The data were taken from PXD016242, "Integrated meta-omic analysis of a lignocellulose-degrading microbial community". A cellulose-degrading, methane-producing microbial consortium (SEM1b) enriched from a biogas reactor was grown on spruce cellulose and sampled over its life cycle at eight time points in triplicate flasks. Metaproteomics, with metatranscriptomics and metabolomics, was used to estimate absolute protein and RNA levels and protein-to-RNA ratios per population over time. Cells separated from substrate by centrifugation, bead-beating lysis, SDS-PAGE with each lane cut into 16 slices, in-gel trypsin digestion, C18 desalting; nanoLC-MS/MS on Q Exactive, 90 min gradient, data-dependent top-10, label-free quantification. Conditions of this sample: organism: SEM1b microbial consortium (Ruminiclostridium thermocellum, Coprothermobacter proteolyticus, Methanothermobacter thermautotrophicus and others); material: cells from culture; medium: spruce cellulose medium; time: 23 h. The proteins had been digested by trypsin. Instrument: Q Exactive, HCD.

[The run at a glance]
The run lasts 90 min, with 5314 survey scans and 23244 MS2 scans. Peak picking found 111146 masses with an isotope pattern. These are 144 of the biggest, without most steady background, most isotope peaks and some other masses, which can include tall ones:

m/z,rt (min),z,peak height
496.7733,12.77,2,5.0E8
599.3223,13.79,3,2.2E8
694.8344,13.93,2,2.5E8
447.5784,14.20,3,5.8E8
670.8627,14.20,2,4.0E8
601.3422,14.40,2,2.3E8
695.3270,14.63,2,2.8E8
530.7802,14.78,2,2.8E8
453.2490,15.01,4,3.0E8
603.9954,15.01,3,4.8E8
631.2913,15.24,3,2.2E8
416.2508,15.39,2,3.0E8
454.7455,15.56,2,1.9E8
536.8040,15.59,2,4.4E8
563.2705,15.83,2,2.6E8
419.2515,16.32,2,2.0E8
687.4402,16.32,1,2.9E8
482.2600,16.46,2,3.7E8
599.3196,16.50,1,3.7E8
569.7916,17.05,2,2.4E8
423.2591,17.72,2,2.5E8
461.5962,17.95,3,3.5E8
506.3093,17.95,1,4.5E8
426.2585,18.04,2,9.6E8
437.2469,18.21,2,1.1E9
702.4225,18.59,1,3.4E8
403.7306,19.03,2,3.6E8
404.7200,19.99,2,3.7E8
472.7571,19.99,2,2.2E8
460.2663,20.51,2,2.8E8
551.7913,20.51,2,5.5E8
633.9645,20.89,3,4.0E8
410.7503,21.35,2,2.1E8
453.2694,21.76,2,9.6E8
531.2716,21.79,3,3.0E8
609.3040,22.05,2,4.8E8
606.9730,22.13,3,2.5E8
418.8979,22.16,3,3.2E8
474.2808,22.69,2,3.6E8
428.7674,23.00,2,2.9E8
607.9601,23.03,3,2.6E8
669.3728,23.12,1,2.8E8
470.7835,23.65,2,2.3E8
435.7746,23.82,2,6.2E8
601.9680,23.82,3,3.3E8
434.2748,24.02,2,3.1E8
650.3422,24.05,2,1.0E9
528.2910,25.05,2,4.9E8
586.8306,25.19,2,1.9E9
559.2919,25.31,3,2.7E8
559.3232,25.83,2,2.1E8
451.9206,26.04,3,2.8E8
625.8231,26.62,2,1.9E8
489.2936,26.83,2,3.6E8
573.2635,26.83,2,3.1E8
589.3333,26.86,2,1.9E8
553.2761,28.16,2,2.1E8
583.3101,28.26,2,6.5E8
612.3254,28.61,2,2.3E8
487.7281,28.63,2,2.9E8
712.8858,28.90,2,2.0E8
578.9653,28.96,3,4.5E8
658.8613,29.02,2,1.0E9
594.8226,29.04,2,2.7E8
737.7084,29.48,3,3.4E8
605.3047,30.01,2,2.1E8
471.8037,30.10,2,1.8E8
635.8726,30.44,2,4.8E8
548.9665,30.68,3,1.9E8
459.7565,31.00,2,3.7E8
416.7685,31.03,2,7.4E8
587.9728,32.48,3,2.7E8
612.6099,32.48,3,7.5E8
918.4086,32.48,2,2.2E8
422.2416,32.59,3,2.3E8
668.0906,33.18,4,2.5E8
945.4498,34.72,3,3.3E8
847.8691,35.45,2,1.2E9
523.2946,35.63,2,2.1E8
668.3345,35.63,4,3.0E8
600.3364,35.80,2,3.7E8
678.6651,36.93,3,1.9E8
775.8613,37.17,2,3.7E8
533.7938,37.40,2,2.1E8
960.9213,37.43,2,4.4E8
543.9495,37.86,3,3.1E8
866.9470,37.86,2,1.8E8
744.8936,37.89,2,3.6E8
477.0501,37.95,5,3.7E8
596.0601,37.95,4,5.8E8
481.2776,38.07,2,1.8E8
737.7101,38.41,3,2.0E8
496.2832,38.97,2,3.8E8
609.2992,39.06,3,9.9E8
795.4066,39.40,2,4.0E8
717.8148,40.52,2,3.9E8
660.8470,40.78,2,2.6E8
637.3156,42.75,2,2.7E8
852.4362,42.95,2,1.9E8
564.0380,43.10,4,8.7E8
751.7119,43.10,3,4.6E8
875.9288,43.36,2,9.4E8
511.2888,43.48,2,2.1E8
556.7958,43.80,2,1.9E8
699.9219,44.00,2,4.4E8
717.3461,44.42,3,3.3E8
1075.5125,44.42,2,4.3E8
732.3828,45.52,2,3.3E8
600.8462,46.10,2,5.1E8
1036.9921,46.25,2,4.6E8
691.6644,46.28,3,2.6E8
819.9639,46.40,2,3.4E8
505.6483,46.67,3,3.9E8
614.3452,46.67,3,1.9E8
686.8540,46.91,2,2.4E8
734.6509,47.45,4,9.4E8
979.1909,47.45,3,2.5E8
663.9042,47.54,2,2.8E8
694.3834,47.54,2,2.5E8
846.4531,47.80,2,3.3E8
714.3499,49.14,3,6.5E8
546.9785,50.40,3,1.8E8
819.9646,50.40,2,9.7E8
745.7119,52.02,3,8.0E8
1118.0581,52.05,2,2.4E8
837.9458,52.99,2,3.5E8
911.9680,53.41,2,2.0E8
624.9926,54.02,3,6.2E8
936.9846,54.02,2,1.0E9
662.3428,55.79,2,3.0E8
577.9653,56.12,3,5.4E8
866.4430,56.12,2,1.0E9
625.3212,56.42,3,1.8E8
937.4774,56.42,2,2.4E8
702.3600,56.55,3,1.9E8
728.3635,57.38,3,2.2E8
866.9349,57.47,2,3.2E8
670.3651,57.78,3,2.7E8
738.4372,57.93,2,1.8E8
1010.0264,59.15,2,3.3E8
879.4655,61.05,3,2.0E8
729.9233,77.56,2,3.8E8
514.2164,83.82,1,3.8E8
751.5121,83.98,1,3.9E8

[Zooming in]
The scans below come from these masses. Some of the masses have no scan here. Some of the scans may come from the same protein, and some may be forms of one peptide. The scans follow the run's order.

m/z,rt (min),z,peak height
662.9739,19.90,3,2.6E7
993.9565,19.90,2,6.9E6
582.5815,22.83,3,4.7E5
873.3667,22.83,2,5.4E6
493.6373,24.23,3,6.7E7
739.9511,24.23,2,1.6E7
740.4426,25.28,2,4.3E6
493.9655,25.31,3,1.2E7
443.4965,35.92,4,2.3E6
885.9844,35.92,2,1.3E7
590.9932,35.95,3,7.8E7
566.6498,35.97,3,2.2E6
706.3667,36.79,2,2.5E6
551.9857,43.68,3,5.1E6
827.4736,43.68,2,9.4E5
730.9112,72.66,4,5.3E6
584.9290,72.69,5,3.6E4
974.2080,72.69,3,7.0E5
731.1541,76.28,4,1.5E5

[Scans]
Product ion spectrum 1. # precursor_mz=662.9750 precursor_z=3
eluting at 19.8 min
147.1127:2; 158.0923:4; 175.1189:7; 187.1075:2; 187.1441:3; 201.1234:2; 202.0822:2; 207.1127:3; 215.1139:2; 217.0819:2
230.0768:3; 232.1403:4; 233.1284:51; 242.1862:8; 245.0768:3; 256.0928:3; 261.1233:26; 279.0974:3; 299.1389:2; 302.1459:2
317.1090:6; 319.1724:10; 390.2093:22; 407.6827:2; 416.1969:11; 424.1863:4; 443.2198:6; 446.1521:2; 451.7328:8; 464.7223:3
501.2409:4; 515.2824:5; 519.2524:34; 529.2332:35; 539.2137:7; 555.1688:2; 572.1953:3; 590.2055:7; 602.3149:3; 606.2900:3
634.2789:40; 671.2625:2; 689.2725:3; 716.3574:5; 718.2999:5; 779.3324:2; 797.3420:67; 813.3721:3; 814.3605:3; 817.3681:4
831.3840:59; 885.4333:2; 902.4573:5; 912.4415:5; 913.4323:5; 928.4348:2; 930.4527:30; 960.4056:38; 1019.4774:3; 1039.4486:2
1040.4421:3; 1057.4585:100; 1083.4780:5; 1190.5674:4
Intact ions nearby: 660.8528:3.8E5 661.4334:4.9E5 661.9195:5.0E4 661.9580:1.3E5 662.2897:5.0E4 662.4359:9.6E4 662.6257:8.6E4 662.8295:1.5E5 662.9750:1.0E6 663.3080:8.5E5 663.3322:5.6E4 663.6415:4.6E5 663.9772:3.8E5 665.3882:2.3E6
Ranked matches: {"LKGSESNDVPYYDEASGR": "very strong"}
What each peak is: 175.1189 [y1], 232.1403 [y2], 319.1724 [y3], 390.2093 [y4], 519.2524 [y5], 634.2789 [y6], 797.3420 [y7], 960.4056 [y8], 1057.4585 [y9], 529.2332 [y9(2+)], 242.1862 [b2], 515.2824 [b5], 602.3149 [b6], 716.3574 [b7], 831.3840 [b8], 416.1969 [b8(2+)], 930.4527 [b9], 1190.5674 [b11], 158.0923 [y1-NH3], 215.1139 [y2-NH3], 302.1459 [y3-NH3], 501.2409 [y5-H2O], 779.3324 [y7-H2O], 1039.4486 [y9-H2O], 813.3721 [b8-H2O], 814.3605 [b8-NH3], 407.6827 [b8-NH3(2+)], 912.4415 [b9-H2O], 913.4323 [b9-NH3], 902.4573 [a9], 202.0822 [SN internal], 217.0819 [SE internal], 230.0768 [ND internal], 233.1284 [PY-CO internal], 245.0768 [DE internal], 261.1233 [PY internal], 279.0974 [YD internal], 317.1090 [SND internal], 424.1863 [PYY internal], 446.1521 [ESND internal], 539.2137 [PYYD internal]

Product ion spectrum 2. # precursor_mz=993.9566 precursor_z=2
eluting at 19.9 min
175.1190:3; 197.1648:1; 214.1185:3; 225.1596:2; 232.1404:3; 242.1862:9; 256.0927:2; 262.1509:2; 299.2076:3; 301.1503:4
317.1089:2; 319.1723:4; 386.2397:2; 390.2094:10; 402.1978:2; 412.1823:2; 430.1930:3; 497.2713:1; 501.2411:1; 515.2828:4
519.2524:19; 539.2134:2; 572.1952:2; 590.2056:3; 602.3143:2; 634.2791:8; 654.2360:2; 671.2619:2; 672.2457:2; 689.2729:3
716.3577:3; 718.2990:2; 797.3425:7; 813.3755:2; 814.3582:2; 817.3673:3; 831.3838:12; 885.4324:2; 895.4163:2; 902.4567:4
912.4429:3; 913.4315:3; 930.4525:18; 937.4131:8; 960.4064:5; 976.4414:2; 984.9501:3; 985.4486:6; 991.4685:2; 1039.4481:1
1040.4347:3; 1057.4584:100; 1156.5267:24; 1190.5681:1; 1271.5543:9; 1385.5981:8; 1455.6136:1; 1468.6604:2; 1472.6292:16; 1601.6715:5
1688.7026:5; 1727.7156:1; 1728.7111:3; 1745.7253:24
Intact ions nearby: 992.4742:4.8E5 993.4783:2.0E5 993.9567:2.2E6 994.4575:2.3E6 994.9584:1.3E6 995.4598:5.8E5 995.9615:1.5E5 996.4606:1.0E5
The same neutral mass as scan 1, in a different charge state and at about the same time. Recurring here: that scan's y2, y3, y4, y5, y6, y7, y8 and y9.
Ranked matches: {"LKGSESNDVPYYDEASGR": "very strong"}
What each peak is: 175.1190 [y1], 232.1404 [y2], 319.1723 [y3], 390.2094 [y4], 519.2524 [y5], 634.2791 [y6], 797.3425 [y7], 960.4064 [y8], 1057.4584 [y9], 1156.5267 [y10], 1271.5543 [y11], 1385.5981 [y12], 1472.6292 [y13], 1601.6715 [y14], 1688.7026 [y15], 1745.7253 [y16], 937.4131 [y17(2+)], 242.1862 [b2], 299.2076 [b3], 386.2397 [b4], 515.2828 [b5], 602.3143 [b6], 716.3577 [b7], 831.3838 [b8], 930.4525 [b9], 1190.5681 [b11], 1468.6604 [b13], 501.2411 [y5-H2O], 1039.4481 [y9-H2O], 1040.4347 [y9-NH3], 1455.6136 [y13-NH3], 1727.7156 [y16-H2O], 1728.7111 [y16-NH3], 225.1596 [b2-NH3], 497.2713 [b5-H2O], 813.3755 [b8-H2O], 814.3582 [b8-NH3], 912.4429 [b9-H2O], 913.4315 [b9-NH3], 902.4567 [a9], 984.9501 [p-H2O(2+)], 985.4486 [p-NH3(2+)], 317.1089 [SND internal], 402.1978 [KGSE internal], 539.2134 [PYYD internal]

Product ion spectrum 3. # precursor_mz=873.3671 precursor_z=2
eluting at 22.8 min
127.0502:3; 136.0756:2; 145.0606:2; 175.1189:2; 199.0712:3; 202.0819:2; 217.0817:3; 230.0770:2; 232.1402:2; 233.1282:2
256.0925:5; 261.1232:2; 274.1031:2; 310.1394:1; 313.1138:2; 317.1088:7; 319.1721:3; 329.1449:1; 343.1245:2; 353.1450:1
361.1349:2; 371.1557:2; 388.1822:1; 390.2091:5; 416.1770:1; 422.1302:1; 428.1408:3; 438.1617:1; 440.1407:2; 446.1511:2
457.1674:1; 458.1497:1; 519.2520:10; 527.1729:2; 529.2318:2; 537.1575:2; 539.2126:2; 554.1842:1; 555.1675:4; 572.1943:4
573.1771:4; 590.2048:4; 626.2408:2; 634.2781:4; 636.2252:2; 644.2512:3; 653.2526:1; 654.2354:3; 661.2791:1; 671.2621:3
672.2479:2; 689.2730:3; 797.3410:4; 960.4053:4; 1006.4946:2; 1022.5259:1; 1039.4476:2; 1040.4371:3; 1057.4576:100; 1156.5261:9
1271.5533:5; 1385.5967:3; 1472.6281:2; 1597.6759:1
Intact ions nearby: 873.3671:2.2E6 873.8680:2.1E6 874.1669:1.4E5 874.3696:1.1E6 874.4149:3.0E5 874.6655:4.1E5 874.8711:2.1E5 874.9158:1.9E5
Relative to scan 2, the neutral mass is about 241.18 Da lighter. Shared peaks include that scan's y6, y7, y8, y9, y10, y11, y12 and y13. Shifted by that mass: scan 2's b4 to 145.0606 (b2 here), b5 to 274.1031 (b3 here), b6 to 361.1349 (b4 here), b8 to 590.2048 (b6 here), b9 to 689.2730 (b7 here).
Ranked matches: {"GSESNDVPYYDEASGR": "very strong"}
What each peak is: 175.1189 [y1], 232.1402 [y2], 319.1721 [y3], 390.2091 [y4], 519.2520 [y5], 634.2781 [y6], 797.3410 [y7], 960.4053 [y8], 1057.4576 [y9], 529.2318 [y9(2+)], 1156.5261 [y10], 1271.5533 [y11], 1385.5967 [y12], 1472.6281 [y13], 145.0606 [b2], 274.1031 [b3], 361.1349 [b4], 590.2048 [b6], 689.2730 [b7], 1039.4476 [y9-H2O], 1040.4371 [y9-NH3], 127.0502 [b2-H2O], 256.0925 [b3-H2O], 343.1245 [b4-H2O], 457.1674 [b5-H2O], 458.1497 [b5-NH3], 572.1943 [b6-H2O], 573.1771 [b6-NH3], 671.2621 [b7-H2O], 672.2479 [b7-NH3], 661.2791 [a7], 199.0712 [SE-H2O internal], 202.0819 [SN internal], 217.0817 [SE internal], 230.0770 [ND internal], 233.1282 [PY-CO internal], 261.1232 [PY internal], 317.1088 [SND internal], 329.1449 [NDV internal], 416.1770 [SNDV internal], 446.1511 [ESND internal], 539.2126 [PYYD internal], 136.0756 [imm. Y]

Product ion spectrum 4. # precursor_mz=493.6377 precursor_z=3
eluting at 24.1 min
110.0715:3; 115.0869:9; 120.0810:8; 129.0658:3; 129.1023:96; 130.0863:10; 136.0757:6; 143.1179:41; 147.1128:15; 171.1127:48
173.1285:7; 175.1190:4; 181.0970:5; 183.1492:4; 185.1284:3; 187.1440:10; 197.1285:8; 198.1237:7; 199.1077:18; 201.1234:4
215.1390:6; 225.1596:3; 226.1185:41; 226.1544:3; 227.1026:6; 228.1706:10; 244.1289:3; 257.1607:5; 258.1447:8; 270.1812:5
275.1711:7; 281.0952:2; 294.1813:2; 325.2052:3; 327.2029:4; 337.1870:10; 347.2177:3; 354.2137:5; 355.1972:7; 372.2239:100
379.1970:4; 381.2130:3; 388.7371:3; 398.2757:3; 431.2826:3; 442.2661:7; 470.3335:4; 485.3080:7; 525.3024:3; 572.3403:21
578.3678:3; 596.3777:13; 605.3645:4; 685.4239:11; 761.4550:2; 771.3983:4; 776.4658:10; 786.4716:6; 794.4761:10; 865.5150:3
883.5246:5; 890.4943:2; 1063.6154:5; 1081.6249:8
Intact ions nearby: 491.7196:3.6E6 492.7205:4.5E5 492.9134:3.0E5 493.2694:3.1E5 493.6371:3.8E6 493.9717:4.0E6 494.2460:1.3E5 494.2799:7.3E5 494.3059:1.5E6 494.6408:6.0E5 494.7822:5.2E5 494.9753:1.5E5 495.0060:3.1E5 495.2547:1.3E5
Ranked matches: {"VAVKPTPTISIPQK": "very strong"}
What each peak is: 147.1128 [y1], 275.1711 [y2], 372.2239 [y3], 485.3080 [y4], 572.3403 [y5], 685.4239 [y6], 786.4716 [y7], 883.5246 [y8], 442.2661 [y8(2+)], 1081.6249 [y10], 605.3645 [y11(2+)], 171.1127 [b2], 270.1812 [b3], 398.2757 [b4], 596.3777 [b6], 347.2177 [b7(2+)], 794.4761 [b8], 129.1023 [y1-H2O], 130.0863 [y1-NH3], 257.1607 [y2-H2O], 258.1447 [y2-NH3], 354.2137 [y3-H2O], 355.1972 [y3-NH3], 865.5150 [y8-H2O], 1063.6154 [y10-H2O], 578.3678 [b6-H2O], 776.4658 [b8-H2O], 388.7371 [b8-H2O(2+)], 143.1179 [a2], 173.1285 [IS-CO internal], 181.0970 [PT-H2O internal], 187.1440 [TI-CO internal], 197.1285 [TI-H2O internal], 198.1237 [PQ-CO internal], 199.1077 [PT internal], 201.1234 [IS internal], 215.1390 [TI internal], 226.1185 [PQ internal], 226.1544 [KP internal], 228.1706 [VK internal], 327.2029 [KPT internal]

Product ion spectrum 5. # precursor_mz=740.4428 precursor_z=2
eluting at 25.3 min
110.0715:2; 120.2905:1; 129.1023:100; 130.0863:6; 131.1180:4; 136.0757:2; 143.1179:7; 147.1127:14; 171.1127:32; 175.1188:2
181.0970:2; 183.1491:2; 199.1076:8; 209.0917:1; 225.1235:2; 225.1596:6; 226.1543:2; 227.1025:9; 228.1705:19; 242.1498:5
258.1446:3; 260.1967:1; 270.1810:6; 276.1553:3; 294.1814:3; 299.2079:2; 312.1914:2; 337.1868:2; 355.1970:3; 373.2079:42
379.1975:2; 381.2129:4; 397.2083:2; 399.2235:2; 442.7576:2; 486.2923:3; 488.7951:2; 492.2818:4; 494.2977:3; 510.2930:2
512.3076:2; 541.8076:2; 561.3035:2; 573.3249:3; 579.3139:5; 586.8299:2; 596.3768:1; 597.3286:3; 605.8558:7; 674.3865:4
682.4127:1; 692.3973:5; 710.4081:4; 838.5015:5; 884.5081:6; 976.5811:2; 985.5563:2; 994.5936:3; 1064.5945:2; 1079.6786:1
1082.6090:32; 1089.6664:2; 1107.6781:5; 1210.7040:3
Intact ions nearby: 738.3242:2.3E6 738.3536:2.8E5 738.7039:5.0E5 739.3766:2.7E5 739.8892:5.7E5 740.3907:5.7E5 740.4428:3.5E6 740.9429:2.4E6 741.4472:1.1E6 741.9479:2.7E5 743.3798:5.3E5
Relative to scan 4, the neutral mass is about 0.98 Da heavier. Recurring here: that scan's b2, b3, b6 and y1. Shifted by that mass: that scan's y2 to 276.1553, y3 to 373.2079, y4 to 486.2923, y5 to 573.3249, y8 to 884.5081.
Ranked matches: {"VAVKPTPTISIPQ(+0.98)K": "very strong"}
What each peak is: 147.1127 [y1], 276.1553 [y2], 373.2079 [y3], 486.2923 [y4], 573.3249 [y5], 884.5081 [y8], 442.7576 [y8(2+)], 985.5563 [y9], 1082.6090 [y10], 541.8076 [y10(2+)], 1210.7040 [y11], 605.8558 [y11(2+)], 171.1127 [b2], 270.1810 [b3], 596.3768 [b6], 994.5936 [b10], 1107.6781 [b11], 129.1023 [y1-H2O], 130.0863 [y1-NH3], 258.1446 [y2-H2O], 355.1970 [y3-H2O], 1064.5945 [y10-H2O], 976.5811 [b10-H2O], 488.7951 [b10-H2O(2+)], 1089.6664 [b11-H2O], 143.1179 [a2], 1079.6786 [a11], 181.0970 [PT-H2O internal], 199.1076 [PT internal], 226.1543 [KP internal], 227.1025 [PQ(+0.98) internal], 228.1705 [VK internal], 294.1814 [PTI-H2O internal], 299.2079 [AVK internal], 312.1914 [PTI internal], 397.2083 [PTPT internal], 399.2235 [PTIS internal], 510.2930 [PTPTI internal], 512.3076 [PTISI internal], 597.3286 [PTPTIS internal]

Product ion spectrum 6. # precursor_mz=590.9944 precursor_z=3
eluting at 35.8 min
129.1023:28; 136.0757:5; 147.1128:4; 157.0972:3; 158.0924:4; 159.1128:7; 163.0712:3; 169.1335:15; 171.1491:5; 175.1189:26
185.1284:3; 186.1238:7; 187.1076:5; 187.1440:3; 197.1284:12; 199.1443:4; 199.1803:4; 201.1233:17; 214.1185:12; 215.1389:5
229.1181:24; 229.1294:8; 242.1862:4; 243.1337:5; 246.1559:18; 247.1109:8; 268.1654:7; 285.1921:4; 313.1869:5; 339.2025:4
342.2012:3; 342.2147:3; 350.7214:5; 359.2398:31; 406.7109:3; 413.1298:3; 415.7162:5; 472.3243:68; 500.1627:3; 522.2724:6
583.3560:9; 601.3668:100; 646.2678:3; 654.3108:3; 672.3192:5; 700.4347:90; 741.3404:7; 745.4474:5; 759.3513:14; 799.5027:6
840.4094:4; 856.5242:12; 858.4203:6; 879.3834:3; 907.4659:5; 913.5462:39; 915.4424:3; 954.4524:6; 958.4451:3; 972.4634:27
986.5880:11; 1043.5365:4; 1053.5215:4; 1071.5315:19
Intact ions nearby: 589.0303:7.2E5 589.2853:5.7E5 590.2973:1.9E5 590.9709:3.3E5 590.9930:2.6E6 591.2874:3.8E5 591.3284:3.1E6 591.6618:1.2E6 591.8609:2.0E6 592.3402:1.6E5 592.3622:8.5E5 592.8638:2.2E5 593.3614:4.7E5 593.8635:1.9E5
Ranked matches: {"IKEEGDSVGGVVEIIAR": "strong"}
What each peak is: 175.1189 [y1], 246.1559 [y2], 359.2398 [y3], 472.3243 [y4], 601.3668 [y5], 700.4347 [y6], 350.7214 [y6(2+)], 799.5027 [y7], 856.5242 [y8], 913.5462 [y9], 242.1862 [b2], 672.3192 [b6], 759.3513 [b7], 858.4203 [b8], 915.4424 [b9], 972.4634 [b10], 1071.5315 [b11], 158.0924 [y1-NH3], 229.1294 [y2-NH3], 342.2147 [y3-NH3], 583.3560 [y5-H2O], 654.3108 [b6-H2O], 741.3404 [b7-H2O], 840.4094 [b8-H2O], 954.4524 [b10-H2O], 1053.5215 [b11-H2O], 1043.5365 [a11], 129.1023 [VG-CO internal], 157.0972 [VG internal], 159.1128 [SV-CO internal], 171.1491 [VV-CO internal], 185.1284 [IA internal], 187.1076 [SV internal], 199.1443 [VV internal], 201.1233 [VE-CO internal], 214.1185 [VGG internal], 215.1389 [EI-CO internal], 229.1181 [VE internal], 243.1337 [EI internal], 313.1869 [VGGV internal], 342.2012 [VEI internal]

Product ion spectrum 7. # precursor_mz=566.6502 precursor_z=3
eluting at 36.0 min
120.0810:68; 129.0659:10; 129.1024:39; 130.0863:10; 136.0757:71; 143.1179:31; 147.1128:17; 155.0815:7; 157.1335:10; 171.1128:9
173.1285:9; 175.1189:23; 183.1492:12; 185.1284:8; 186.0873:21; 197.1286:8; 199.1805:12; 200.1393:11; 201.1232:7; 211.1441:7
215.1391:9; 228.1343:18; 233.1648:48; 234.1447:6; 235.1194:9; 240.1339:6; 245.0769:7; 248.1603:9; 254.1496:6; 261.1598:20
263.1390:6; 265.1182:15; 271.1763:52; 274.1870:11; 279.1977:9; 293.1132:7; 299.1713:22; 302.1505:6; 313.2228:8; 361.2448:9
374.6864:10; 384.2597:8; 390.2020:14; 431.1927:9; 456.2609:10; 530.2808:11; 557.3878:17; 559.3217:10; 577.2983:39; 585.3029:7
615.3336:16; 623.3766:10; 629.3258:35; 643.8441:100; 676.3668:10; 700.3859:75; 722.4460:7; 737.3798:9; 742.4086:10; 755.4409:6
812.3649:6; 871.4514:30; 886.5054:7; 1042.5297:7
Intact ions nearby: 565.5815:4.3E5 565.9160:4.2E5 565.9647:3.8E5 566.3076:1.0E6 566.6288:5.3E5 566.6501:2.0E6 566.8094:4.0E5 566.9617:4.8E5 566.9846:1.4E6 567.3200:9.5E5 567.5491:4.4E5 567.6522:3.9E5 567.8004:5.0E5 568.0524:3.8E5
Ranked matches: {"AGGILGGISNGEDIRIR": "very strong"}
What each peak is: 175.1189 [y1], 557.3878 [y4], 279.1977 [y4(2+)], 530.2808 [y9(2+)], 615.3336 [y11(2+)], 643.8441 [y12(2+)], 700.3859 [y13(2+)], 129.0659 [b2], 186.0873 [b3], 299.1713 [b4], 271.1763 [y2-NH3], 1042.5297 [y9-NH3], 228.1343 [GGI internal]

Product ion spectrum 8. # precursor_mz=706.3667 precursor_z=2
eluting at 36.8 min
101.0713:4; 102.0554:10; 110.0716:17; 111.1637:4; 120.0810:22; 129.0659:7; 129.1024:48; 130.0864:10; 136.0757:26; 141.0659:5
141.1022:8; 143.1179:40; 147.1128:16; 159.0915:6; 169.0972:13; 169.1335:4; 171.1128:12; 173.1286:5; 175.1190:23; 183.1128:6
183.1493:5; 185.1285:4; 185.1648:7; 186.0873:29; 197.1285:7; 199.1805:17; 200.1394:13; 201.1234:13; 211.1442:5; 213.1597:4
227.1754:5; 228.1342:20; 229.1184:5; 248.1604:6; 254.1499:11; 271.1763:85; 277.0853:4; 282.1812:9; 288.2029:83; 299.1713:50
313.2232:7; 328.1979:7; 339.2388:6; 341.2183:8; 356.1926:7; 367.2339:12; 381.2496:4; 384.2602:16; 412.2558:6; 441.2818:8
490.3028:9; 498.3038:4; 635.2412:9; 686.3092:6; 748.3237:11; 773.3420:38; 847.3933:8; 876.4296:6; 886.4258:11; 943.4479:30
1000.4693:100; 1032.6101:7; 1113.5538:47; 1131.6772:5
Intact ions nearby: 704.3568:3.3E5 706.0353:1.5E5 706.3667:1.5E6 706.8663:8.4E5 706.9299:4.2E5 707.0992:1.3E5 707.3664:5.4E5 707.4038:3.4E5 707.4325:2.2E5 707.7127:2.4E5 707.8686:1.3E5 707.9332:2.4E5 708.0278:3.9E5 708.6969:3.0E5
Compared with scan 7, the neutral mass is about 286.21 Da lighter. Shared peaks include scan 7's b2, b3, b4 and y1.
Ranked matches: {"AGGILGGISN(-17.03)GEDIR": "moderate"}
What each peak is: 175.1190 [y1], 288.2029 [y2], 686.3092 [y6], 773.3420 [y7], 886.4258 [y8], 943.4479 [y9], 1000.4693 [y10], 1113.5538 [y11], 129.0659 [b2], 186.0873 [b3], 299.1713 [b4], 412.2558 [b5], 271.1763 [y2-NH3], 101.0713 [a2], 384.2602 [a5], 143.1179 [GI-CO internal], 171.1128 [GI internal], 173.1286 [IS-CO internal], 183.1128 [IS-H2O internal], 199.1805 [IL-CO internal], 201.1234 [IS internal], 227.1754 [IL internal], 228.1342 [GGI internal], 229.1184 [DI internal], 341.2183 [GGIL internal], 102.0554 [imm. E]

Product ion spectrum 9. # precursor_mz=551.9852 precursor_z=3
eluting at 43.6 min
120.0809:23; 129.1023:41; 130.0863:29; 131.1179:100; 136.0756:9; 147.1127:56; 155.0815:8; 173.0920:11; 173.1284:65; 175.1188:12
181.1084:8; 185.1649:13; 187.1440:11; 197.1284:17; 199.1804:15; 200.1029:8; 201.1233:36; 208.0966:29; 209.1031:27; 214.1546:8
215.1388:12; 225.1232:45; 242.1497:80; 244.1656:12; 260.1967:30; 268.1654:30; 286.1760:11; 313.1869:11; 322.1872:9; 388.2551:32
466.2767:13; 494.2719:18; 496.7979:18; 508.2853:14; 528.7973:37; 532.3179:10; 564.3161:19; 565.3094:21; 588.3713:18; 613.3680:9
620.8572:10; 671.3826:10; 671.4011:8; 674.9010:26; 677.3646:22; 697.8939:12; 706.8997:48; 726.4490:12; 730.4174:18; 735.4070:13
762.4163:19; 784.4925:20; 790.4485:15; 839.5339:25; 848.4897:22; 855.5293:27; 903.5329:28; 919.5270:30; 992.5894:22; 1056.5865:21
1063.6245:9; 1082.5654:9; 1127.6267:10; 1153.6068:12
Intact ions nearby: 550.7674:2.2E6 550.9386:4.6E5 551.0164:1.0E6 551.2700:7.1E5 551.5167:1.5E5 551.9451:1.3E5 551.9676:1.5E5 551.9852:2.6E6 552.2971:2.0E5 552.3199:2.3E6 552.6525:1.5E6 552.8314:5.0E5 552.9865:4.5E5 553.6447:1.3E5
Ranked matches: {"LQATLAHALM(+15.99)SIGAIK": "very strong"}
What each peak is: 147.1127 [y1], 260.1967 [y2], 388.2551 [y4], 588.3713 [y6], 848.4897 [y8], 1056.5865 [y10], 528.7973 [y10(2+)], 1127.6267 [y11], 564.3161 [y11(2+)], 620.8572 [y12(2+)], 671.3826 [y13(2+)], 706.8997 [y14(2+)], 242.1497 [b2], 313.1869 [b3], 919.5270 [b9], 1153.6068 [b11], 129.1023 [y1-H2O], 130.0863 [y1-NH3], 286.1760 [y6-NH3(2+)], 784.4925 [y8-CH4SO], 855.5293 [y9-CH4SO], 992.5894 [y10-CH4SO], 496.7979 [y10-CH4SO(2+)], 1063.6245 [y11-CH4SO], 532.3179 [y11-CH4SO(2+)], 674.9010 [y14-CH4SO(2+)], 697.8939 [y14-H2O(2+)], 762.4163 [y15-NH3(2+)], 225.1232 [b2-NH3], 214.1546 [a2], 155.0815 [AT-H2O internal], 173.0920 [AT internal], 173.1284 [SI-CO internal], 181.1084 [AH-CO internal], 187.1440 [TL-CO internal], 197.1284 [TL-H2O internal], 200.1029 [QA internal], 201.1233 [SI internal], 209.1031 [AH internal], 215.1388 [TL internal], 322.1872 [LAH internal]

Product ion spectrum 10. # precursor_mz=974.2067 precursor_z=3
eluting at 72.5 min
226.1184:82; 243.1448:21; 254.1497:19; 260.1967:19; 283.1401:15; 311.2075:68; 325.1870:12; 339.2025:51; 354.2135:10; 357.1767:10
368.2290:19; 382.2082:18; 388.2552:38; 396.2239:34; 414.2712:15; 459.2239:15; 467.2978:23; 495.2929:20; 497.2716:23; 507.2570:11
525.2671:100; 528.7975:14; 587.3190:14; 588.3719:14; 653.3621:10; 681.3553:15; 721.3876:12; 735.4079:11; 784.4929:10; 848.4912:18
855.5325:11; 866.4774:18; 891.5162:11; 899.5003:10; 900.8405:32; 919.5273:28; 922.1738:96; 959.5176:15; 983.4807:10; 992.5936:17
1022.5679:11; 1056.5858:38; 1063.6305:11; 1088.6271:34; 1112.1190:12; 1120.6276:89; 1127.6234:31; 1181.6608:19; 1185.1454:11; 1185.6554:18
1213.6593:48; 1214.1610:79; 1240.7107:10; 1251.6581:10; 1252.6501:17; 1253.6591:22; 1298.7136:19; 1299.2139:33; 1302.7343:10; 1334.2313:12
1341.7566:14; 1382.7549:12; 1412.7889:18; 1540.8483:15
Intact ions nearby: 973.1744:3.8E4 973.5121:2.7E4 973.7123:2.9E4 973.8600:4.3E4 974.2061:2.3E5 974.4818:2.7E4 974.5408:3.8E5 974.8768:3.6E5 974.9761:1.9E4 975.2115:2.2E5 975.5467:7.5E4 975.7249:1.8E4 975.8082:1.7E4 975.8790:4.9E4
Compared with scan 9, this peptide measures about 1266.66 Da heavier. Shared peaks include that scan's y2, y4, y6, y8, y10, y10(2+) and y11.
Ranked matches: {"GVPAGLGEPVFDKLQATLAHALM(+15.99)SIGAIK": "very strong"}
What each peak is: 260.1967 [y2], 388.2552 [y4], 588.3719 [y6], 735.4079 [y7], 848.4912 [y8], 919.5273 [y9], 1056.5858 [y10], 528.7975 [y10(2+)], 1127.6234 [y11], 1240.7107 [y12], 1341.7566 [y13], 1412.7889 [y14], 1540.8483 [y15], 891.5162 [y17(2+)], 1022.5679 [y19(2+)], 1120.6276 [y21(2+)], 1185.1454 [y22(2+)], 1213.6593 [y23(2+)], 1298.7136 [y25(2+)], 1334.2313 [y26(2+)], 1382.7549 [y27(2+)], 922.1738 [y27(3+)], 254.1497 [b3], 325.1870 [b4], 382.2082 [b5], 495.2929 [b6], 681.3553 [b8], 784.4929 [y8-CH4SO], 855.5325 [y9-CH4SO], 992.5936 [y10-CH4SO], 1063.6305 [y11-CH4SO], 1088.6271 [y21-CH4SO(2+)], 1112.1190 [y21-NH3(2+)], 1181.6608 [y23-CH4SO(2+)], 354.2135 [a5], 467.2978 [a6], 653.3621 [a8], 226.1184 [PAG internal], 339.2025 [PAGL internal], 357.1767 [GLGE internal], 396.2239 [PAGLG internal], 459.2239 [PVFD internal], 525.2671 [PAGLGE internal], 587.3190 [PVFDK internal], 1185.6554 [y22(2+) iso1], 1214.1610 [y23(2+) iso1], 1299.2139 [y25(2+) iso1]

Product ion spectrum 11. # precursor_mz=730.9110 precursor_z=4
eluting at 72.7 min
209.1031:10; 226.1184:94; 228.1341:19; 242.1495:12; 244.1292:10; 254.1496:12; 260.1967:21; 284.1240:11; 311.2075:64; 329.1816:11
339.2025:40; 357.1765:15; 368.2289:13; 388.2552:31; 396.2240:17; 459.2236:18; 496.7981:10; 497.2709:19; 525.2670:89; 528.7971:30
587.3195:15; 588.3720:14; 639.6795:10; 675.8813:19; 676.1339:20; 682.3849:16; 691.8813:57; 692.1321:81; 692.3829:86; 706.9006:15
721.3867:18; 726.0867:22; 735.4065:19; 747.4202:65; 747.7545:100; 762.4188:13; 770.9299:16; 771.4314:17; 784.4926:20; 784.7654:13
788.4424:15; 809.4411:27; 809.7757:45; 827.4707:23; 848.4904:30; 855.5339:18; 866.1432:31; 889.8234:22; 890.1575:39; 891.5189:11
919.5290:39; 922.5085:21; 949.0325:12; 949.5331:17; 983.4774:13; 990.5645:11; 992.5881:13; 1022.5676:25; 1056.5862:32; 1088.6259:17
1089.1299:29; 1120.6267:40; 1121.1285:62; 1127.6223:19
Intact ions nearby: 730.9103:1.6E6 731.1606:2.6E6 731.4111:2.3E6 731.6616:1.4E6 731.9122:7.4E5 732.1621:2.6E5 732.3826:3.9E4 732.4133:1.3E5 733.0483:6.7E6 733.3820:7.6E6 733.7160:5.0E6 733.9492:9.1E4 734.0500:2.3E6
Same neutral mass as scan 10, in a different charge state and at about the same time. Shared peaks include scan 10's y8, y9, y10, y10(2+), y11, y17(2+), y19(2+) and y21(2+).
Ranked matches: {"GVPAGLGEPVFDKLQATLAHALM(+15.99)SIGAIK": "strong"}
What each peak is: 260.1967 [y2], 388.2552 [y4], 588.3720 [y6], 735.4065 [y7], 848.4904 [y8], 919.5290 [y9], 1056.5862 [y10], 528.7971 [y10(2+)], 1127.6223 [y11], 706.9006 [y14(2+)], 770.9299 [y15(2+)], 827.4707 [y16(2+)], 891.5189 [y17(2+)], 949.0325 [y18(2+)], 1022.5676 [y19(2+)], 1120.6267 [y21(2+)], 747.4202 [y21(3+)], 809.4411 [y23(3+)], 866.1432 [y25(3+)], 889.8234 [y26(3+)], 691.8813 [y27(4+)], 254.1496 [b3], 784.4926 [y8-CH4SO], 855.5339 [y9-CH4SO], 992.5881 [y10-CH4SO], 496.7981 [y10-CH4SO(2+)], 762.4188 [y15-NH3(2+)], 990.5645 [y19-CH4SO(2+)], 1088.6259 [y21-CH4SO(2+)], 226.1184 [PAG internal], 228.1341 [GLG internal], 242.1495 [AGL internal], 284.1240 [GEP internal], 329.1816 [SIGA internal], 339.2025 [PAGL internal], 357.1765 [GLGE internal], 396.2240 [PAGLG internal], 459.2236 [PVFD internal], 525.2670 [PAGLGE internal], 587.3195 [PVFDK internal], 692.1321 [y27(4+) iso1], 692.3829 [y27(4+) iso2], 747.7545 [y21(3+) iso1], 771.4314 [y15(2+) iso1], 809.7757 [y23(3+) iso1], 890.1575 [y26(3+) iso1], 949.5331 [y18(2+) iso1], 1089.1299 [y21-CH4SO(2+) iso1], 1121.1285 [y21(2+) iso1]

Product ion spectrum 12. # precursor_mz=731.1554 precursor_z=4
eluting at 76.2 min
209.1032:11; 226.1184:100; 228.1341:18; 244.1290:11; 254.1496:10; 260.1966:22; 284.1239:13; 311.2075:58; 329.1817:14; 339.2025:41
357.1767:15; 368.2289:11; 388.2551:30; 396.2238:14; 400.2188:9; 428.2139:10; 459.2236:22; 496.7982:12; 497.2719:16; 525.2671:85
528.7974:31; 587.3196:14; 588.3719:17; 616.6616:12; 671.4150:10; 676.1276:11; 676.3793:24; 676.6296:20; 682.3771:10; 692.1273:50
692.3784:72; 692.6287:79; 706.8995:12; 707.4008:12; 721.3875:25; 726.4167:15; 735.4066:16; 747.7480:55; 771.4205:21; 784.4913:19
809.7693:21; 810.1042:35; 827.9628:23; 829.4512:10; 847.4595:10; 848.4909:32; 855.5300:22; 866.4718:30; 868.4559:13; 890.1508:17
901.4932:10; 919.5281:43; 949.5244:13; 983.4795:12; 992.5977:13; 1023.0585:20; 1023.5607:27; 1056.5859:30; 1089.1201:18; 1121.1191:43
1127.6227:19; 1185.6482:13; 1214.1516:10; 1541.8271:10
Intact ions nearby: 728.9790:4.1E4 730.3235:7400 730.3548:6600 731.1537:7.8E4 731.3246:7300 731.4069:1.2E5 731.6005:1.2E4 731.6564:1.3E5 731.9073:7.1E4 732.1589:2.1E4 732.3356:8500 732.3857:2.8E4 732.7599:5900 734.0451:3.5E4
Relative to scan 11, the neutral mass is about 0.98 Da heavier. Recurring here: that scan's y6, y7, y8, y9, y10, y10(2+), y11 and y14(2+). Shifted by that mass, divided by the ion's charge: scan 11's y15(2+) to 771.4205, y16(2+) to 827.9628, y18(2+) to 949.5244, y19(2+) to 1023.0585, y21(2+) to 1121.1191.
Ranked matches: {"GVPAGLGEPVFDKLQ(+0.98)ATLAHALM(+15.99)SIGAIK": "very strong"}
What each peak is: 260.1966 [y2], 388.2551 [y4], 588.3719 [y6], 735.4066 [y7], 848.4909 [y8], 919.5281 [y9], 1056.5859 [y10], 528.7974 [y10(2+)], 1127.6227 [y11], 706.8995 [y14(2+)], 1541.8271 [y15], 771.4205 [y15(2+)], 827.9628 [y16(2+)], 949.5244 [y18(2+)], 1023.0585 [y19(2+)], 682.3771 [y19(3+)], 1121.1191 [y21(2+)], 747.7480 [y21(3+)], 1185.6482 [y22(2+)], 1214.1516 [y23(2+)], 809.7693 [y23(3+)], 847.4595 [y24(3+)], 866.4718 [y25(3+)], 890.1508 [y26(3+)], 692.1273 [y27(4+)], 254.1496 [b3], 784.4913 [y8-CH4SO], 855.5300 [y9-CH4SO], 496.7982 [y10-CH4SO(2+)], 1089.1201 [y21-CH4SO(2+)], 226.1184 [PAG internal], 228.1341 [GLG internal], 284.1239 [GEP internal], 329.1817 [SIGA internal], 339.2025 [PAGL internal], 357.1767 [GLGE internal], 396.2238 [PAGLG internal], 459.2236 [PVFD internal], 525.2671 [PAGLGE internal], 587.3196 [PVFDK internal], 692.3784 [y27(4+) iso1], 692.6287 [y27(4+) iso2], 707.4008 [y14(2+) iso1], 810.1042 [y23(3+) iso1], 1023.5607 [y19(2+) iso1]

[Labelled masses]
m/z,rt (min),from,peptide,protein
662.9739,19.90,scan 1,LKGSESNDVPYYDEASGR,aroC
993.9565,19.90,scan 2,LKGSESNDVPYYDEASGR,aroC
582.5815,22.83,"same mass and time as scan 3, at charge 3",GSESNDVPYYDEASGR,aroC
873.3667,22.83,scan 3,GSESNDVPYYDEASGR,aroC
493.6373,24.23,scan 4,VAVKPTPTISIPQK,aroC
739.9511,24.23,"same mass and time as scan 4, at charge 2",VAVKPTPTISIPQK,aroC
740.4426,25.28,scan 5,VAVKPTPTISIPQ(+0.98)K,aroC
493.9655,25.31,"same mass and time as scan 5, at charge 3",VAVKPTPTISIPQ(+0.98)K,aroC
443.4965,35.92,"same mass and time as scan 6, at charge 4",IKEEGDSVGGVVEIIAR,aroC
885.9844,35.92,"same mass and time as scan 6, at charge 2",IKEEGDSVGGVVEIIAR,aroC
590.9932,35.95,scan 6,IKEEGDSVGGVVEIIAR,aroC
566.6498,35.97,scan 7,AGGILGGISNGEDIRIR,aroC
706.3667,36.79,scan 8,AGGILGGISN(-17.03)GEDIR (uncertain),"aroC, if the peptide is right"
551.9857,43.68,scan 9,LQATLAHALM(+15.99)SIGAIK,aroC
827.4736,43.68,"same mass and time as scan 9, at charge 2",LQATLAHALM(+15.99)SIGAIK,aroC
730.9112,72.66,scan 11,GVPAGLGEPVFDKLQATLAHALM(+15.99)SIGAIK,aroC
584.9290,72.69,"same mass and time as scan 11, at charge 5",GVPAGLGEPVFDKLQATLAHALM(+15.99)SIGAIK,aroC
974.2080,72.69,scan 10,GVPAGLGEPVFDKLQATLAHALM(+15.99)SIGAIK,aroC
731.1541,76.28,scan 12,GVPAGLGEPVFDKLQ(+0.98)ATLAHALM(+15.99)SIGAIK,aroC

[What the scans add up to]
- Scans 1, 2, 3, 4, 5, 6, 7, 9, 10, 11 and 12: 7 peptides of Chorismate synthase (aroC, A3DDD8, Acetivibrio thermocellus). These scans cover residues 219-264, 277-294 and 302-332 of its 394 residues. Scan 8 may belong here too.